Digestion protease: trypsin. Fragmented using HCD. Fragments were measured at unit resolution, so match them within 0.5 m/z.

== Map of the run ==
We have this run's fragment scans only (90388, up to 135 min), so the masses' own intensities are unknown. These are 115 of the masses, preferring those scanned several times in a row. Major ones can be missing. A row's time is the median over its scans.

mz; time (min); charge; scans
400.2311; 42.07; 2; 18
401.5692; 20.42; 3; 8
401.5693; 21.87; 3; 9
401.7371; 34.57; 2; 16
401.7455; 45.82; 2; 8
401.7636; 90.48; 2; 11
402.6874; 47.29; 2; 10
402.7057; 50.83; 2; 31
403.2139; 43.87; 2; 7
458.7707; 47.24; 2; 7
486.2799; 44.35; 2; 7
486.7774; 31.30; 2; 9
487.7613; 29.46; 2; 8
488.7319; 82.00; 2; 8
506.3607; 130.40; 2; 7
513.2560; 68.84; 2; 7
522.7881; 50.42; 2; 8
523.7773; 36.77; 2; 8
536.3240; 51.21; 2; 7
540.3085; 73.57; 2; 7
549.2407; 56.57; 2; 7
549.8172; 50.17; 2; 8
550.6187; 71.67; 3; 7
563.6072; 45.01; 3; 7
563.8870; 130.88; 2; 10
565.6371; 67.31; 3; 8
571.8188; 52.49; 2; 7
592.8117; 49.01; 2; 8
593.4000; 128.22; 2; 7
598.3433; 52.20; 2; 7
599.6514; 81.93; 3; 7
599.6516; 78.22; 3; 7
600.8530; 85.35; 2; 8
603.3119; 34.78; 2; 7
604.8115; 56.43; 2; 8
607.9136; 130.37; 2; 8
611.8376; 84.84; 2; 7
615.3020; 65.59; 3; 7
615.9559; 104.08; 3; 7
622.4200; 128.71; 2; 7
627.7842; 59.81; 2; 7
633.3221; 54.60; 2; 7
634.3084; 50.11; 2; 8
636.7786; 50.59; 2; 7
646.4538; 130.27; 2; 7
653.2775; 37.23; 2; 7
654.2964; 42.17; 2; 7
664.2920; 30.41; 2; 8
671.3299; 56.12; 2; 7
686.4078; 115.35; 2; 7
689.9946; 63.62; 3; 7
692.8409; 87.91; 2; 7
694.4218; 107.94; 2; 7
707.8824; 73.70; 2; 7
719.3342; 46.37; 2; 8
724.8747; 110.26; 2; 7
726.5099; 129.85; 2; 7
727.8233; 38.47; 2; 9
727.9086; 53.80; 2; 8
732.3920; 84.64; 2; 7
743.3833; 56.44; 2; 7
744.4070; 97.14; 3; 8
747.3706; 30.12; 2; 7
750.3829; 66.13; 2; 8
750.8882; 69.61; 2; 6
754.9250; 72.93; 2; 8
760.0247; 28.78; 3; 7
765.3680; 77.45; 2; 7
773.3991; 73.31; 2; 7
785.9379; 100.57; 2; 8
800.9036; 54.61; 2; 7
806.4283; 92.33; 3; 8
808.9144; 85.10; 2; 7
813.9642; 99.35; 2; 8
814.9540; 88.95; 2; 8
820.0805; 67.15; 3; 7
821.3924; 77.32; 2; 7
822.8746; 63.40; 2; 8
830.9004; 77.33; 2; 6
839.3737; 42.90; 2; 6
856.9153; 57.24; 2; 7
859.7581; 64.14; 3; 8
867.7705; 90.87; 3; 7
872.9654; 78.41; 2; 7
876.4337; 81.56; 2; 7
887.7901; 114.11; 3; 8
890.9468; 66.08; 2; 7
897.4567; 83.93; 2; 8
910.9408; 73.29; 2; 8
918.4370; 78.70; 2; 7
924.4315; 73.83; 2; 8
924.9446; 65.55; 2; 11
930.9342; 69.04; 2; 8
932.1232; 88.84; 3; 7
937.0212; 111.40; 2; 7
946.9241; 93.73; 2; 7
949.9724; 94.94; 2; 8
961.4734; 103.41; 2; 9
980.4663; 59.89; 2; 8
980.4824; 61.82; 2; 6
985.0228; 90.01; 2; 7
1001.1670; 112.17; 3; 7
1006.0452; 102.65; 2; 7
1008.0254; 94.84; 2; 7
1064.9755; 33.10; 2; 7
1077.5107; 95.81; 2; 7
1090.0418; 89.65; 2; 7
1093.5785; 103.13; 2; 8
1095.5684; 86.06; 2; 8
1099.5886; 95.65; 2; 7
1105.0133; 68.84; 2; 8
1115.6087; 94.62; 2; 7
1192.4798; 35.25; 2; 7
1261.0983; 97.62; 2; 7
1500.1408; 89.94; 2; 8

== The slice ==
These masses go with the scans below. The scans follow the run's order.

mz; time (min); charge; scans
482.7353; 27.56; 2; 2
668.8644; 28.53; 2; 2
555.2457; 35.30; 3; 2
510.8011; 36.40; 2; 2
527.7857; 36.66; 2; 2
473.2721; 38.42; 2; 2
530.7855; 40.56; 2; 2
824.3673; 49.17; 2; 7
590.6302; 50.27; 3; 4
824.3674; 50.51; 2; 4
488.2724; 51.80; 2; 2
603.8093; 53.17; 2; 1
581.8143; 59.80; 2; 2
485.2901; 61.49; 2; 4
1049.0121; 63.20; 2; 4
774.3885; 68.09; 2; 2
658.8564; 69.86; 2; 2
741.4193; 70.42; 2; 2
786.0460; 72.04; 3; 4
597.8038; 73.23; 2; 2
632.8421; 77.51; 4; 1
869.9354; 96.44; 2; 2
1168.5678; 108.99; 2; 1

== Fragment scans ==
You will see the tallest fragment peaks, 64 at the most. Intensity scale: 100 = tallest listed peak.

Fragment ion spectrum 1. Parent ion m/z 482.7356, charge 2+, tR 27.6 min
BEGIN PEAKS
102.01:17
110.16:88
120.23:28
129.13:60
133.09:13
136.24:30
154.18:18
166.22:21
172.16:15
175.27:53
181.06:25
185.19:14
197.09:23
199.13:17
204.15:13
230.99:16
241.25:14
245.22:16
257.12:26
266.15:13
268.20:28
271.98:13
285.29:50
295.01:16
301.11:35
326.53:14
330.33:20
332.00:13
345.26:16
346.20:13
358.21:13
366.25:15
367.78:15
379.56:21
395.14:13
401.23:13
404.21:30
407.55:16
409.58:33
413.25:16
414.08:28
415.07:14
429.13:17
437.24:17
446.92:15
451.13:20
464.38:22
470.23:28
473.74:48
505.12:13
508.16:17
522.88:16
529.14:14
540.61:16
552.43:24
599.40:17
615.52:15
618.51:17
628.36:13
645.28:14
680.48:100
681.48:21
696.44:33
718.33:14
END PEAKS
Putative IDs: {"FHQDYVR": "highly likely, 95%"}
Fragment matches: 680.48: y5 | 110.16: imm(H) | 175.27: y1 | 285.29: b2 | 473.74: precursor-H2O^2 | 409.58: y6^2 | 136.24: imm(Y) | 552.43: y4 | 681.48: y5 M+1 | 437.24: y3 | 413.25: b3

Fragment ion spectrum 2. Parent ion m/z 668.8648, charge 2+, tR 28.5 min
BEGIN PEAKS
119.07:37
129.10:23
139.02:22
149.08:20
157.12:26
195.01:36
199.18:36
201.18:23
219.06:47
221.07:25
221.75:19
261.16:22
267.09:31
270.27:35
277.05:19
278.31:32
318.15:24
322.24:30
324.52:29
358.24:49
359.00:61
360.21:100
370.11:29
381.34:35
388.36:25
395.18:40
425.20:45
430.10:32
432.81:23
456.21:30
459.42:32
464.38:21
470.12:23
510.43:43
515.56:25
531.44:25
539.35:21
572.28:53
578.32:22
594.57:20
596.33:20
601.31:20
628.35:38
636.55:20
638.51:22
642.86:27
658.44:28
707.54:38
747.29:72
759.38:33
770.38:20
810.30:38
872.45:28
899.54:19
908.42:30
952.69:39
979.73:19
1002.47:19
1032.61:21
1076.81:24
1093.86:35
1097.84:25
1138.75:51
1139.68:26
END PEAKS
Putative IDs: {"VVIEHTSVNPNK": "highly likely, 90%"}
Fragment matches: 1138.75: y10 | 358.24: y3 | 199.18: b2 | 759.38: y7 | 658.44: y6 | 1139.68: y10 M+1 | 129.10: y1-H2O | 578.32: b5 | 261.16: y2 | 979.73: b9

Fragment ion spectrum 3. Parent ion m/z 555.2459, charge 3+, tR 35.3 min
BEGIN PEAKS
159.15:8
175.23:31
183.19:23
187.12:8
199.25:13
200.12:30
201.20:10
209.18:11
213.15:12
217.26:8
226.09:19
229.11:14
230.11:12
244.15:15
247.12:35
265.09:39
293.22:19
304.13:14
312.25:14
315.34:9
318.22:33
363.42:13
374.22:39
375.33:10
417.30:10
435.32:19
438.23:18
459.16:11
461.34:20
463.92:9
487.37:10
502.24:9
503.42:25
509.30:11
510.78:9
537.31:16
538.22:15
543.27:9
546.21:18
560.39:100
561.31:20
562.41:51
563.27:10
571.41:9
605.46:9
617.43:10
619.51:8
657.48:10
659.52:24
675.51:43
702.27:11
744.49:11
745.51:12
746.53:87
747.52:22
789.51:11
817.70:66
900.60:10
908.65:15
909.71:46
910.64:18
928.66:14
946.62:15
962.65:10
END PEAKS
Putative IDs: {"ENPDVM[Oxidation]SESVGEGAAR": "almost certain, 99%"}
Fragment matches: 560.39: y6 | 746.53: y8 | 175.23: y1 | 503.42: y5 | 659.52: y7 | 747.52: y8 M+1 | 561.31: y6 M+1 | 438.23: b4-H2O or y9^2 | 537.31: b5-H2O | 244.15: b2 | 745.51: b15^2 | 789.51: b7 | 962.65: y10

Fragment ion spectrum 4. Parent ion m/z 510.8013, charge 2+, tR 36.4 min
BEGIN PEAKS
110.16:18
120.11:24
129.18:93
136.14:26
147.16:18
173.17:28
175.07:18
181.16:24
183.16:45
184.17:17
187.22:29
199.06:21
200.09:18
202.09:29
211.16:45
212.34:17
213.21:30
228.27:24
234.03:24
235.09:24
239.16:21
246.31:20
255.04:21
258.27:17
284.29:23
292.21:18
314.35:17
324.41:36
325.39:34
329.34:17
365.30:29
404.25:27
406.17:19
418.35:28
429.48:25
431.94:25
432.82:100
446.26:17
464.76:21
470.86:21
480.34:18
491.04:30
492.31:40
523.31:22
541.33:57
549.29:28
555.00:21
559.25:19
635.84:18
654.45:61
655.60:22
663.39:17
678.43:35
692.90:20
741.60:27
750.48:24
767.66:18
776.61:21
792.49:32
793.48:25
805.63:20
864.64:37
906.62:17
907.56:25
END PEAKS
Putative IDs: {"GVPLLHAGTR": "almost certain, 99%"}
Fragment matches: 432.82: y8^2 | 129.18: a2 | 654.45: y6 | 541.33: y5 | 864.64: y8 | 404.25: y4 | 750.48: y7-NH3 | 655.60: y6 M+1 | 523.31: y5-H2O | 767.66: y7 | 480.34: b5 | 175.07: y1 | 110.16: imm(H)

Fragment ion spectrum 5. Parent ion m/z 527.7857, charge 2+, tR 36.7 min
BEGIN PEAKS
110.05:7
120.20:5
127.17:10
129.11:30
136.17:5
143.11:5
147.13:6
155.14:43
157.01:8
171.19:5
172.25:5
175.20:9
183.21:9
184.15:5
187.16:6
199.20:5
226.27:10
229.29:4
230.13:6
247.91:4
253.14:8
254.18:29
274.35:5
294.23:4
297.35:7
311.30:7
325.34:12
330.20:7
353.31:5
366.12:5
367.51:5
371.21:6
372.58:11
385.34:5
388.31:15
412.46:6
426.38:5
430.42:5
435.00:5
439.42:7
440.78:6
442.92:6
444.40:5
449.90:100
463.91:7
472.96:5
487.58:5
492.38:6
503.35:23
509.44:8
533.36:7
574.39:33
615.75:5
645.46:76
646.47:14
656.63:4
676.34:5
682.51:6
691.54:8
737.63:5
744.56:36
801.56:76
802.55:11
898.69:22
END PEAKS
Putative IDs: {"GVPGVAADNVR": "almost certain, 99%"}
Fragment matches: 449.90: y9^2 | 645.46: y6 | 801.56: y8 | 744.56: y7 | 574.39: y5 | 129.11: a2 | 254.18: b3 | 503.35: y4 | 898.69: y9 | 388.31: y3 | 646.47: y6 M+1 | 802.55: y8 M+1 | 226.27: a3 | 175.20: y1 | 311.30: b4 | 371.21: y3-NH3 | 274.35: y2

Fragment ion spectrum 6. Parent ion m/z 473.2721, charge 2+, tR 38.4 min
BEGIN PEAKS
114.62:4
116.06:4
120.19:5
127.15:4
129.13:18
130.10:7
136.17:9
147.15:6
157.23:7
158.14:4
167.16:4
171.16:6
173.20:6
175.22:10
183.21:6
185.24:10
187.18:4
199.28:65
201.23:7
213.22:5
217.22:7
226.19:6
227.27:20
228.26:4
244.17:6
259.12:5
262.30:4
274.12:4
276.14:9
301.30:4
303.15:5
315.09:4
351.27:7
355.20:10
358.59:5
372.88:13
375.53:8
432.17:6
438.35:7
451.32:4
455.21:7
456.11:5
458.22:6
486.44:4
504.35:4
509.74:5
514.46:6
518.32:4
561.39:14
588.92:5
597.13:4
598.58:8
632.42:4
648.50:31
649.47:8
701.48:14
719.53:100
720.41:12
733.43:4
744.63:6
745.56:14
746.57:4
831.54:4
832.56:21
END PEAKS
Putative IDs: {"LLASGEISR": "almost certain, 99%"}
Fragment matches: 719.53: y7 | 199.28: a2 | 648.50: y6 | 832.56: y8 | 227.27: b2 | 561.39: y5 | 701.48: y7-H2O | 720.41: y7 M+1 | 175.22: y1 | 649.47: y6 M+1 | 157.23: y1-H2O | 504.35: y4 | 262.30: y2 | 486.44: y4-H2O

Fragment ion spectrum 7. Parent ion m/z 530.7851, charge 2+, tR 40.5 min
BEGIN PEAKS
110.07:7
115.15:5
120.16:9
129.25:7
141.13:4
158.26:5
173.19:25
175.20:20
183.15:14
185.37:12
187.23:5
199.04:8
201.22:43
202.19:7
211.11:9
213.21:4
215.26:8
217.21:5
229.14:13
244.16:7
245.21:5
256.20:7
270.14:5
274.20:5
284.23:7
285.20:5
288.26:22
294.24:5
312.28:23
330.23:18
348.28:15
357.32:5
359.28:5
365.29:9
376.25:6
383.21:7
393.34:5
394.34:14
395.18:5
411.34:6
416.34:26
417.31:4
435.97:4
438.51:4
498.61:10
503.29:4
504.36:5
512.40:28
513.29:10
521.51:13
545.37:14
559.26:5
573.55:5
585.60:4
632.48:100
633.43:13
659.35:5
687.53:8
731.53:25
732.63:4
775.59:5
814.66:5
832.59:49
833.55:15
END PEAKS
Putative IDs: {"EVTVSEGALR": "almost certain, 99%"}
Fragment matches: 632.48: y6 | 832.59: y8 | 201.22: a2 | 416.34: y4 | 731.53: y7 | 312.28: b3-H2O | 288.26: y2 | 175.20: y1 | 330.23: b3 | 833.55: y8 M+1 | 545.37: y5 | 633.43: y6 M+1 | 229.14: b2 | 211.11: b2-H2O | 411.34: b4-H2O | 359.28: y3 | 158.26: y1-NH3 | 732.63: y7 M+1 | 417.31: y4 M+1

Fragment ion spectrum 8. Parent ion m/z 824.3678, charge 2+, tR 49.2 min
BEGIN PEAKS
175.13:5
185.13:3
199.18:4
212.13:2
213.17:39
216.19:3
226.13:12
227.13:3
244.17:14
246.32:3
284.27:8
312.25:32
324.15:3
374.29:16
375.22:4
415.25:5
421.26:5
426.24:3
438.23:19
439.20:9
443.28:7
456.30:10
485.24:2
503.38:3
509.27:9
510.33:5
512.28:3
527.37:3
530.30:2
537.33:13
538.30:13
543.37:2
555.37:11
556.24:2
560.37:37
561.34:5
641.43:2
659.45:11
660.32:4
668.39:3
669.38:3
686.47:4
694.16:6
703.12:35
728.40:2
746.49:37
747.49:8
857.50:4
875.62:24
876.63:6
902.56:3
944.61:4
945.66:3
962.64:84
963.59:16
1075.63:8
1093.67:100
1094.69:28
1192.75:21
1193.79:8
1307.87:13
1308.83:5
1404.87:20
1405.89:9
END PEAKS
Compared with scan 3, this peptide measures about 15.99 Da lighter. Shared peaks include that scan's b2, y1, y5, y6, y7, y8 and y10.
Putative IDs: {"ENPDVMSESVGEGAAR": "almost certain, 99%"}
Fragment matches: 1093.67: y11 | 962.64: y10 | 560.37: y6 | 746.49: y8 | 703.12: y14^2 | 1094.69: y11 M+1 | 875.62: y9 | 1192.75: y12 | 1404.87: y14 | 438.23: b4-H2O | 963.59: y10 M+1 | 374.29: y4 | 244.17: b2 | 538.30: b5-NH3 | 1307.87: y13 | 537.33: b5-H2O | 226.13: b2-H2O | 659.45: y7 | 555.37: b5 | 456.30: b4 | 1405.89: y14 M+1 | 1193.79: y12 M+1 | 1075.63: y11-H2O | 747.49: y8 M+1 | 876.63: y9 M+1 | 561.34: y6 M+1 | 175.13: y1 | 1308.83: y13 M+1 | 686.47: b6 | 857.50: y9-H2O | 660.32: y7 M+1 | 944.61: y10-H2O | 375.22: y4 M+1 | 527.37: a5 | 668.39: b6-H2O | 503.38: y5 | 246.32: y2 | 324.15: b3-NH3 | 902.56: b8 | 216.19: a2 | 945.66: y10-H2O M+1 | 543.37: y6-NH3 | 728.40: y8-H2O | 641.43: y7-H2O | 556.24: b5 M+1

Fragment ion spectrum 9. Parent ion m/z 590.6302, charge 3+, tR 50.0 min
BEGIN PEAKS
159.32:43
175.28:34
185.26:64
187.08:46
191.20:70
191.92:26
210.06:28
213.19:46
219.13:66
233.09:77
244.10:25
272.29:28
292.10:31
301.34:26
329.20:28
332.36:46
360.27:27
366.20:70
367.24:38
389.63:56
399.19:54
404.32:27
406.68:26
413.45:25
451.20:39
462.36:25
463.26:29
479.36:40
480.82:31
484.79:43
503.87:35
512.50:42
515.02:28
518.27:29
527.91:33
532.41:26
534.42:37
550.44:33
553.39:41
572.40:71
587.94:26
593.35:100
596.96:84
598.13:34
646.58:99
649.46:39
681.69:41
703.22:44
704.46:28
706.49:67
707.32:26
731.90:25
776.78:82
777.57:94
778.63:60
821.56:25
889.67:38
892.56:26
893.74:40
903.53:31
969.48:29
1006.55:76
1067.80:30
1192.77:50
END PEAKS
Putative IDs: {"FAM[Oxidation]LVSVNDAGHIHSR": "almost certain, 99%"}
Fragment matches: 646.58: y12^2 | 777.57: y7 | 596.96: y11^2 | 776.78: y14^2 | 1006.55: y9 | 191.20: a2 | 366.20: b3 | 706.49: y6 | 219.13: b2 | 778.63: y7 M+1 | 399.19: y3 | 1192.77: y11 | 703.22: y13^2 | 512.50: y4 | 553.39: y10^2 | 479.36: b4 | 649.46: y5 | 503.87: y9^2 or b14^3 | 175.28: y1 | 518.27: y14^3 | 587.94: y11-H2O^2 | 707.32: y6 M+1 | 892.56: y8 | 244.10: y2-H2O

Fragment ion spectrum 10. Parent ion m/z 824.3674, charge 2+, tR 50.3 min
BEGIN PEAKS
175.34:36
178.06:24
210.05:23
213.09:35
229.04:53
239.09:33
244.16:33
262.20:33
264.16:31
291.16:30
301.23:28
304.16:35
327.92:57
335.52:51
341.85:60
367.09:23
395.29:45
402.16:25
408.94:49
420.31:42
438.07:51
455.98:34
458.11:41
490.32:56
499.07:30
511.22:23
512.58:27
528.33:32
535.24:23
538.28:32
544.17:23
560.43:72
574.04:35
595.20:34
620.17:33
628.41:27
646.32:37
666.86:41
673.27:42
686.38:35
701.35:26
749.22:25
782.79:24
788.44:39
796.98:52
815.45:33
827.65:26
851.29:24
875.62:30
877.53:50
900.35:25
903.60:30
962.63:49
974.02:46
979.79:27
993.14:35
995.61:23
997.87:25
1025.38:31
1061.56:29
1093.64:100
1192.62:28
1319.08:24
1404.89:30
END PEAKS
The same precursor as scan 8. The peaks in common include scan 8's b6, y1, y6, y9, y10, y11, y12 and y14.
Putative IDs: {"ENPDVMSESVGEGAAR": "highly likely, 90%"}
Fragment matches: 1093.64: y11 | 560.43: y6 | 962.63: y10 | 175.34: y1 | 686.38: b6 | 244.16: b2 | 815.45: precursor-H2O^2 | 875.62: y9 | 1404.89: y14 | 1192.62: y12

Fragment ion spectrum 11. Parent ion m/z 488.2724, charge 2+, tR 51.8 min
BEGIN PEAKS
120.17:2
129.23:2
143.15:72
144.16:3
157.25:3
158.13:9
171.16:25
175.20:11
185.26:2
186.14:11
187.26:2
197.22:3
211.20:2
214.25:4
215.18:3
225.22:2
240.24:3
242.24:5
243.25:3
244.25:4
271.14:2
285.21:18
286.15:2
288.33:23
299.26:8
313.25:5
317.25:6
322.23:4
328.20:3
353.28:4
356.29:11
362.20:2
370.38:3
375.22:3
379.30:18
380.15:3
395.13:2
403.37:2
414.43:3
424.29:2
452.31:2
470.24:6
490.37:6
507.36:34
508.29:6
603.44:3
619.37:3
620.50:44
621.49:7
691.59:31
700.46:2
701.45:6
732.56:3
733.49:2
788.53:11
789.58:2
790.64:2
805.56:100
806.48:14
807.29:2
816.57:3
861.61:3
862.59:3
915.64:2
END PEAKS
Putative IDs: {"AVNALQGFR": "almost certain, 99%"}
Fragment matches: 805.56: y7 | 143.15: a2 | 620.50: y5 | 507.36: y4 | 691.59: y6 | 171.16: b2 | 285.21: b3 | 379.30: y3 | 806.48: y7 M+1 | 788.53: y7-NH3 | 175.20: y1 | 356.29: b4 | 158.13: y1-NH3 | 621.49: y5 M+1 | 508.29: y4 M+1 | 490.37: y4-NH3 | 322.23: y2 | 380.15: y3 M+1 | 157.25: y1-H2O | 603.44: y5-NH3 | 120.17: imm(F) | 403.37: y7^2 | 789.58: y7-NH3 M+1 | 452.31: b5-NH3

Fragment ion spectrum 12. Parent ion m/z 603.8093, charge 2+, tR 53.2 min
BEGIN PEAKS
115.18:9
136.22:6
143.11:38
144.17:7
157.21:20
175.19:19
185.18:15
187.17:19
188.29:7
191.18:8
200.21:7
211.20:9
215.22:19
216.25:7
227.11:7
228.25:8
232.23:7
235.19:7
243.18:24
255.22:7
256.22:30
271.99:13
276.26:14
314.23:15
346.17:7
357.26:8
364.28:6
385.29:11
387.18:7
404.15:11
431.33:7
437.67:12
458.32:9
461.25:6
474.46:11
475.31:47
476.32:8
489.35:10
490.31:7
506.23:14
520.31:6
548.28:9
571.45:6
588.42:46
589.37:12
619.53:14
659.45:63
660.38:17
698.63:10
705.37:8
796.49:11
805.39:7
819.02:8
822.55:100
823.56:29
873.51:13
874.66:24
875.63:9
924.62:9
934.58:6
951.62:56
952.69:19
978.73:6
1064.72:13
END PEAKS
Putative IDs: {"AAIEYAIANDR": "about even, 60%", "AAIEYAIENGR": "less likely, 30%"}
Fragment matches, taking the likeliest candidate: 822.55: y7 | 659.45: y6 | 951.62: y8 | 475.31: y4 | 588.42: y5 | 143.11: b2 | 256.22: b3 | 823.56: y7 M+1 | 157.21: y1-H2O | 175.19: y1 | 952.69: y8 M+1 | 660.38: y6 M+1 | 619.53: b6 | 1064.72: y9 | 589.37: y5 M+1 | 385.29: b4 | 404.15: y3 | 548.28: b5 | 458.32: y4-NH3 | 115.18: a2 | 476.32: y4 M+1 | 357.26: a4 | 228.25: a3 | 805.39: y7-NH3 | 387.18: y3-NH3 | 934.58: y8-NH3 | 136.22: imm(Y) | 520.31: a5 | 571.45: y5-NH3

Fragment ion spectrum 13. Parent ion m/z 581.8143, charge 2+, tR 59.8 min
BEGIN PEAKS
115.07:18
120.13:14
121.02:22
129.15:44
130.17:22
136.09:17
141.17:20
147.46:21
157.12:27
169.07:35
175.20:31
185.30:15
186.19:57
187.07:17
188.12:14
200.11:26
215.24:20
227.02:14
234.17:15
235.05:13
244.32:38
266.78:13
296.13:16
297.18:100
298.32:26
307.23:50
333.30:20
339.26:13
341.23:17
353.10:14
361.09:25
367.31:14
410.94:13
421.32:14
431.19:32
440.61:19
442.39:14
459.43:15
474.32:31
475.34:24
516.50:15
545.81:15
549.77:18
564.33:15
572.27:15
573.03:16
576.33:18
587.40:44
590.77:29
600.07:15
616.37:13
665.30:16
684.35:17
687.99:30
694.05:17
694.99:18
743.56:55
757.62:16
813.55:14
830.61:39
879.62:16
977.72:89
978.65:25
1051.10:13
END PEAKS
Putative IDs: {"GQFSGVIIEGR": "almost certain, 99%"}
Fragment matches: 977.72: y9 | 186.19: b2 | 743.56: y7 | 587.40: y5 | 830.61: y8 | 169.07: b2-NH3 | 474.32: y4 | 175.20: y1 | 157.12: y1-H2O | 978.65: y9 M+1 | 333.30: b3 | 215.24: y2-NH3 | 576.33: b6 | 573.03: precursor-H2O^2 | 120.13: imm(F) | 813.55: y8-NH3

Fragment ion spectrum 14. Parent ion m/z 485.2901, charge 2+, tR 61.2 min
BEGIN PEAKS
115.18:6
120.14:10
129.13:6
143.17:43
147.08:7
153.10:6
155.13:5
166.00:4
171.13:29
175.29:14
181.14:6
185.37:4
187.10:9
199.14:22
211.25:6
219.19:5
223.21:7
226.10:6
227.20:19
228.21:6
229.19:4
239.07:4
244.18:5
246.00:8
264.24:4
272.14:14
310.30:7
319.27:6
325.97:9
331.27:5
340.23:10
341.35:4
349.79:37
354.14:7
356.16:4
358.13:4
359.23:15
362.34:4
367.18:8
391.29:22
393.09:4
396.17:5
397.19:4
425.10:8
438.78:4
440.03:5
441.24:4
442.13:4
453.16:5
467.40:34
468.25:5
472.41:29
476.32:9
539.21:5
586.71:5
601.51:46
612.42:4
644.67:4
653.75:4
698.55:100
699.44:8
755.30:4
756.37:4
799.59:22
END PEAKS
Putative IDs: {"GLTPEILAR": "almost certain, 99%"}
Fragment matches: 698.55: y6 | 601.51: y5 | 143.17: a2 | 349.79: y6^2 | 472.41: y4 | 171.13: b2 | 799.59: y7 | 391.29: y7-H2O^2 | 359.23: y3 | 175.29: y1 | 272.14: b3 | 476.32: precursor-H2O^2 | 246.00: y2 | 699.44: y6 M+1 | 153.10: b2-H2O | 244.18: a3

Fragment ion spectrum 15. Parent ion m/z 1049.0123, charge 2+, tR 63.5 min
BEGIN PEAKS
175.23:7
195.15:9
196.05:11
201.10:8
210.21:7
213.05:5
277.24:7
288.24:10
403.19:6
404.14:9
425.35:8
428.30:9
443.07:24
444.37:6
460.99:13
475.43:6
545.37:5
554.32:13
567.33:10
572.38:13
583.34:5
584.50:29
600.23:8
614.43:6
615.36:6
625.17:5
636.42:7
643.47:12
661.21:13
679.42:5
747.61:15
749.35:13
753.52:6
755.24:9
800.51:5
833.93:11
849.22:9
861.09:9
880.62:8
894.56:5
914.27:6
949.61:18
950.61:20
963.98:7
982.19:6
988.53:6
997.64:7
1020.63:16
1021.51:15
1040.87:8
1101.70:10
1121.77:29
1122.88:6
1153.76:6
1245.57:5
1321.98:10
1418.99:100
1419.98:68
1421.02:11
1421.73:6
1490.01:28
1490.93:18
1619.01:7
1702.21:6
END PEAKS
Putative IDs: {"EM[Oxidation]TTEAPTVTATTYPALQR": "almost certain, 99%"}
Fragment matches: 1418.99: y13 | 1419.98: y13 M+1 | 1121.77: y10 | 584.50: y5 | 1490.01: y14 | 1490.93: y14 M+1 | 949.61: y8 | 1020.63: y9 | 747.61: y6 | 1321.98: y12 | 277.24: b2 | 1619.01: y15 | 175.23: y1 | 1122.88: y10 M+1 | 1702.21: y16-H2O | 679.42: b6

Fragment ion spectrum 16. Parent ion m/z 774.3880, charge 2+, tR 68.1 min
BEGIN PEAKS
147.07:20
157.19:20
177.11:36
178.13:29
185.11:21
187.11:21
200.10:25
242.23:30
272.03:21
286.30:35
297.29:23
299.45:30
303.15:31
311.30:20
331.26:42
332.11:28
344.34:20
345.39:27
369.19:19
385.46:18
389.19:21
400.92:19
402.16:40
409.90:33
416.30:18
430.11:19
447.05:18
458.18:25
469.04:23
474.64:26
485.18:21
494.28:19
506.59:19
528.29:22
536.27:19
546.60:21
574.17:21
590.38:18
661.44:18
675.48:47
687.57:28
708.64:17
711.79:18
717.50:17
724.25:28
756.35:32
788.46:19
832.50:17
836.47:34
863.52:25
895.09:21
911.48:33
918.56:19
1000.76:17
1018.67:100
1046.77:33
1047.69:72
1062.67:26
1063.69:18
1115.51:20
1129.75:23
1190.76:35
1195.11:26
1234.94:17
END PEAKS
Putative IDs: {"DSGAAQPFGSVVVDAK": "highly likely, 90%"}
Fragment matches: 1018.67: y10 | 331.26: b4 | 402.16: b5 | 756.35: b8-H2O | 303.15: a4 | 242.23: b3-H2O | 1129.75: y11-NH3 | 574.17: y11^2 | 185.11: b2-H2O | 147.07: y1 | 918.56: b10 | 717.50: y7

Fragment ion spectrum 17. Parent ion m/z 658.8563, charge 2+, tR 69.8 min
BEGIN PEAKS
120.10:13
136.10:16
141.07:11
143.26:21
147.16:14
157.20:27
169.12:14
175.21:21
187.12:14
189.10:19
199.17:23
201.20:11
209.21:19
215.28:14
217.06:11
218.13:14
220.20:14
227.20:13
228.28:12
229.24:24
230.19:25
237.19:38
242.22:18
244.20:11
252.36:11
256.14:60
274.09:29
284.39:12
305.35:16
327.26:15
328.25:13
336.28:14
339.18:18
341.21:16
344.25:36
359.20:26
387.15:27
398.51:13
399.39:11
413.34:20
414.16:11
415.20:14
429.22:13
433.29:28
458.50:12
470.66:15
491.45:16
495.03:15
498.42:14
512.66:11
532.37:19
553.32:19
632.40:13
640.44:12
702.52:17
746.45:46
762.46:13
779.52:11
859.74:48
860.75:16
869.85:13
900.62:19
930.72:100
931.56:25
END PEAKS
Putative IDs: {"DTGIALDVVQSAK": "almost certain, 99%"}
Fragment matches: 930.72: y9 | 256.14: b3-H2O | 859.74: y8 | 746.45: y7 | 274.09: b3 | 433.29: y4 | 387.15: b4 | 359.20: a4 | 931.56: y9 M+1 | 199.17: b2-H2O | 189.10: a2 | 553.32: b6-H2O | 532.37: y5 | 305.35: y3 | 860.75: y8 M+1 | 218.13: y2 | 147.16: y1 | 217.06: b2 | 201.20: y2-NH3

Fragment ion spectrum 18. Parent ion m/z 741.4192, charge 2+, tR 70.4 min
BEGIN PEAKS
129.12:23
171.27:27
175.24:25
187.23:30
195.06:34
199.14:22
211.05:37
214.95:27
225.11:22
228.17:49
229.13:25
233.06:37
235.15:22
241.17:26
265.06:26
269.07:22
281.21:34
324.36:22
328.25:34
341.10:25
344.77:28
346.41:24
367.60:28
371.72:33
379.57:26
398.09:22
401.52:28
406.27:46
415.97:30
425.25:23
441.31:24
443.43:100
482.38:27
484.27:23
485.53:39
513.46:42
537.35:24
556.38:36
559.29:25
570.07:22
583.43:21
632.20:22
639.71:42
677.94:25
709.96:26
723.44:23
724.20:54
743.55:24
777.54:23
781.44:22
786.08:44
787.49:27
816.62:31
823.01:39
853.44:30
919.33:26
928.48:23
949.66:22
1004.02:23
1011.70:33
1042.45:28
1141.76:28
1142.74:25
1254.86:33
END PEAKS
Putative IDs: {"VQLGGQELTLPQAK": "almost certain, 99%"}
Fragment matches: 443.43: y4 | 228.17: b2 | 211.05: b2-NH3 | 556.38: y5 | 328.25: y3-H2O | 1254.86: y12 | 1141.76: y11 | 341.10: b3 | 346.41: y3 | 425.25: y4-H2O | 129.12: y1-H2O | 324.36: b3-NH3 | 398.09: b4 | 583.43: b6

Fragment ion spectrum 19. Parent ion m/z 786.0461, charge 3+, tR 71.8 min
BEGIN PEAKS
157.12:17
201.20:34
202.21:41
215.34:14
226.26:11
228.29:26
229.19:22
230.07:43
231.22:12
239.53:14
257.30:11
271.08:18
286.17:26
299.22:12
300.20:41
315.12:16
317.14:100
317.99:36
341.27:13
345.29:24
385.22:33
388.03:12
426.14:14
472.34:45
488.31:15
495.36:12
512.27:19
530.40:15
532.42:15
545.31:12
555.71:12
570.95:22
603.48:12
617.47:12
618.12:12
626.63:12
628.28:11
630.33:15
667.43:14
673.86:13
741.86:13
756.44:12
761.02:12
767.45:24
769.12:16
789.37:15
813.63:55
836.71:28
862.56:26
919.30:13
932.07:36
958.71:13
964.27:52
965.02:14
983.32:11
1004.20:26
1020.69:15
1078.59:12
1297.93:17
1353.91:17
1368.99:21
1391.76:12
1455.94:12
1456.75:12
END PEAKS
Putative IDs: {"SNDIPGAFDAANSM[Oxidation]LVQHPEVK": "highly likely, 90%"}
Fragment matches: 317.14: b3 | 964.27: y18^2 | 472.34: y4 | 202.21: b2 | 300.20: b3-NH3 | 836.71: y7 | 228.29: y2-H2O | 1368.99: y12 | 1297.93: y11 | 1020.69: y19^2 | 530.40: b11^2 | 761.02: b15^2 | 299.22: b3-H2O

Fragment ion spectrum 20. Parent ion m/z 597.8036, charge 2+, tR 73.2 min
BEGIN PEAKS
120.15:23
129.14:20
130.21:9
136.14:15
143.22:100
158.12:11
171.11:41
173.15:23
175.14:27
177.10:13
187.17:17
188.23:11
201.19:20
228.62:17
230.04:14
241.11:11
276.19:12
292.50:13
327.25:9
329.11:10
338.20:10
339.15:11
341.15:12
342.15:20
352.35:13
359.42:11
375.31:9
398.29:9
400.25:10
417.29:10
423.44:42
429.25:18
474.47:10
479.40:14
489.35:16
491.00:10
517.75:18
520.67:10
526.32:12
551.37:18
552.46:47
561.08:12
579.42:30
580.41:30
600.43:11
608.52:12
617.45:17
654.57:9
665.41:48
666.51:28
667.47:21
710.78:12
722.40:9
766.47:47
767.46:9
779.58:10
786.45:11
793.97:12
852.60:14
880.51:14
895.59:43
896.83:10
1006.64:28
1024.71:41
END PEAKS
Putative IDs: {"GLEETLEFTR": "almost certain, 99%"}
Fragment matches: 143.22: a2 | 665.41: y5 | 552.46: y4 | 766.47: y6 | 895.59: y7 | 423.44: y3 | 171.11: b2 | 1024.71: y8 | 175.14: y1 | 120.15: imm(F) | 429.25: b4 | 276.19: y2 | 158.12: y1-NH3 | 767.46: y6 M+1

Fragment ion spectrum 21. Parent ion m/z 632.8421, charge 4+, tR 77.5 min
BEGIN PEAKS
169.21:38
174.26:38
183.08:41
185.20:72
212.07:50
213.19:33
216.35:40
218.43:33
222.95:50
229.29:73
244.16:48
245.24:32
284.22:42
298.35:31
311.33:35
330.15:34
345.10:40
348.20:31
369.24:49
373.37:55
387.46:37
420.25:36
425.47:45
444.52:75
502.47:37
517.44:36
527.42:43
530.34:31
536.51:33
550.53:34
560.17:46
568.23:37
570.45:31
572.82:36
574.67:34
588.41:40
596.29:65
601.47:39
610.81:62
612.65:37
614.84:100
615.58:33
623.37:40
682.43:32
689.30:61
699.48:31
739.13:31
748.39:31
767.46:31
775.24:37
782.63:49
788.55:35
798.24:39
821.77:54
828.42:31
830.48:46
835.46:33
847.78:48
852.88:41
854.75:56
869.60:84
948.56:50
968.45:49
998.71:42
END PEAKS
Putative IDs: none found

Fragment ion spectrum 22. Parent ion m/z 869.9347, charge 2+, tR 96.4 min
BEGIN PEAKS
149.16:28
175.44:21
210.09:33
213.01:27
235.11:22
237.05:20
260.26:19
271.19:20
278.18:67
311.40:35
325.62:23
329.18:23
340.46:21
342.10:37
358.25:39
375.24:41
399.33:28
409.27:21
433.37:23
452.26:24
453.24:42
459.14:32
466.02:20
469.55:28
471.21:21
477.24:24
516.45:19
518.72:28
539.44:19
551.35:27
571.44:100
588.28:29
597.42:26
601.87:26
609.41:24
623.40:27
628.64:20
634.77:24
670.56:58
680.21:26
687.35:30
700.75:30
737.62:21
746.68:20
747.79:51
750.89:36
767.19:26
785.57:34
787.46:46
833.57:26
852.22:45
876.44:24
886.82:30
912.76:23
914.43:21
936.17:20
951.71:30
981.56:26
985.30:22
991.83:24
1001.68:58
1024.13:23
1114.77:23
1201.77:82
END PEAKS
Putative IDs: {"GGYFISLDTVDPVAER": "almost certain, 98%"}
Fragment matches: 571.44: y5 | 1201.77: y11 | 278.18: b3 | 1001.68: y9 | 375.24: y3 | 785.57: y7 | 886.82: y8 | 597.42: a6 | 1114.77: y10 | 175.44: y1 | 260.26: b3-H2O

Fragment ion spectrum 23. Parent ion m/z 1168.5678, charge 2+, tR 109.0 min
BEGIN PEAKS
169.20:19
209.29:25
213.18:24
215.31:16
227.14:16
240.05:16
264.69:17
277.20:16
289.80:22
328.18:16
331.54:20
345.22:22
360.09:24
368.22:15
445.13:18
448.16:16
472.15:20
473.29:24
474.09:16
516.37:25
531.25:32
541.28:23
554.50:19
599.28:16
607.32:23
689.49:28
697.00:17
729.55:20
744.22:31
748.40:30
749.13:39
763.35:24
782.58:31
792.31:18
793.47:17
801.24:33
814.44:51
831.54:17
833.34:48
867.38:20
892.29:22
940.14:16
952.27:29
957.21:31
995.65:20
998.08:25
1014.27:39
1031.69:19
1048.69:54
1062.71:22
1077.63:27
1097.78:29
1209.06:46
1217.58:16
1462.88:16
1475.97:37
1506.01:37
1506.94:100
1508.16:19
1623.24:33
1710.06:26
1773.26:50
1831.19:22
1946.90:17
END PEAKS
Putative IDs: {"EETFGPVAPVTIFDTEEEGLR": "highly likely, 90%"}
Fragment matches: 1773.26: y16 | 833.34: y7 | 1209.06: y10 | 1506.01: y13 | 1077.63: y9-H2O | 345.22: y3 | 831.54: b8

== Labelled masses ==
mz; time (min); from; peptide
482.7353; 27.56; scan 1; FHQDYVR
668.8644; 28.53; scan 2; VVIEHTSVNPNK
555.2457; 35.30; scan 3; ENPDVM[Oxidation]SESVGEGAAR
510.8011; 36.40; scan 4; GVPLLHAGTR
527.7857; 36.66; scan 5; GVPGVAADNVR
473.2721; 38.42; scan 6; LLASGEISR
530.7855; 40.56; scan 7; EVTVSEGALR
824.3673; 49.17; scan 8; ENPDVMSESVGEGAAR
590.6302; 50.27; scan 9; FAM[Oxidation]LVSVNDAGHIHSR
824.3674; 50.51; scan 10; ENPDVMSESVGEGAAR
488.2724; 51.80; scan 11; AVNALQGFR
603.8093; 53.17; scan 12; AAIEYAIANDR (uncertain)
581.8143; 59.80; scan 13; GQFSGVIIEGR
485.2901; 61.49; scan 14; GLTPEILAR
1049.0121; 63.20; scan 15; EM[Oxidation]TTEAPTVTATTYPALQR
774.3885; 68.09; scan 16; DSGAAQPFGSVVVDAK
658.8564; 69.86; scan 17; DTGIALDVVQSAK
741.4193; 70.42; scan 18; VQLGGQELTLPQAK
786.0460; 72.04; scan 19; SNDIPGAFDAANSM[Oxidation]LVQHPEVK
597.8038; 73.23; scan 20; GLEETLEFTR
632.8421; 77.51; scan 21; unknown
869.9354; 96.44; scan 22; GGYFISLDTVDPVAER
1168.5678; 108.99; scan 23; EETFGPVAPVTIFDTEEEGLR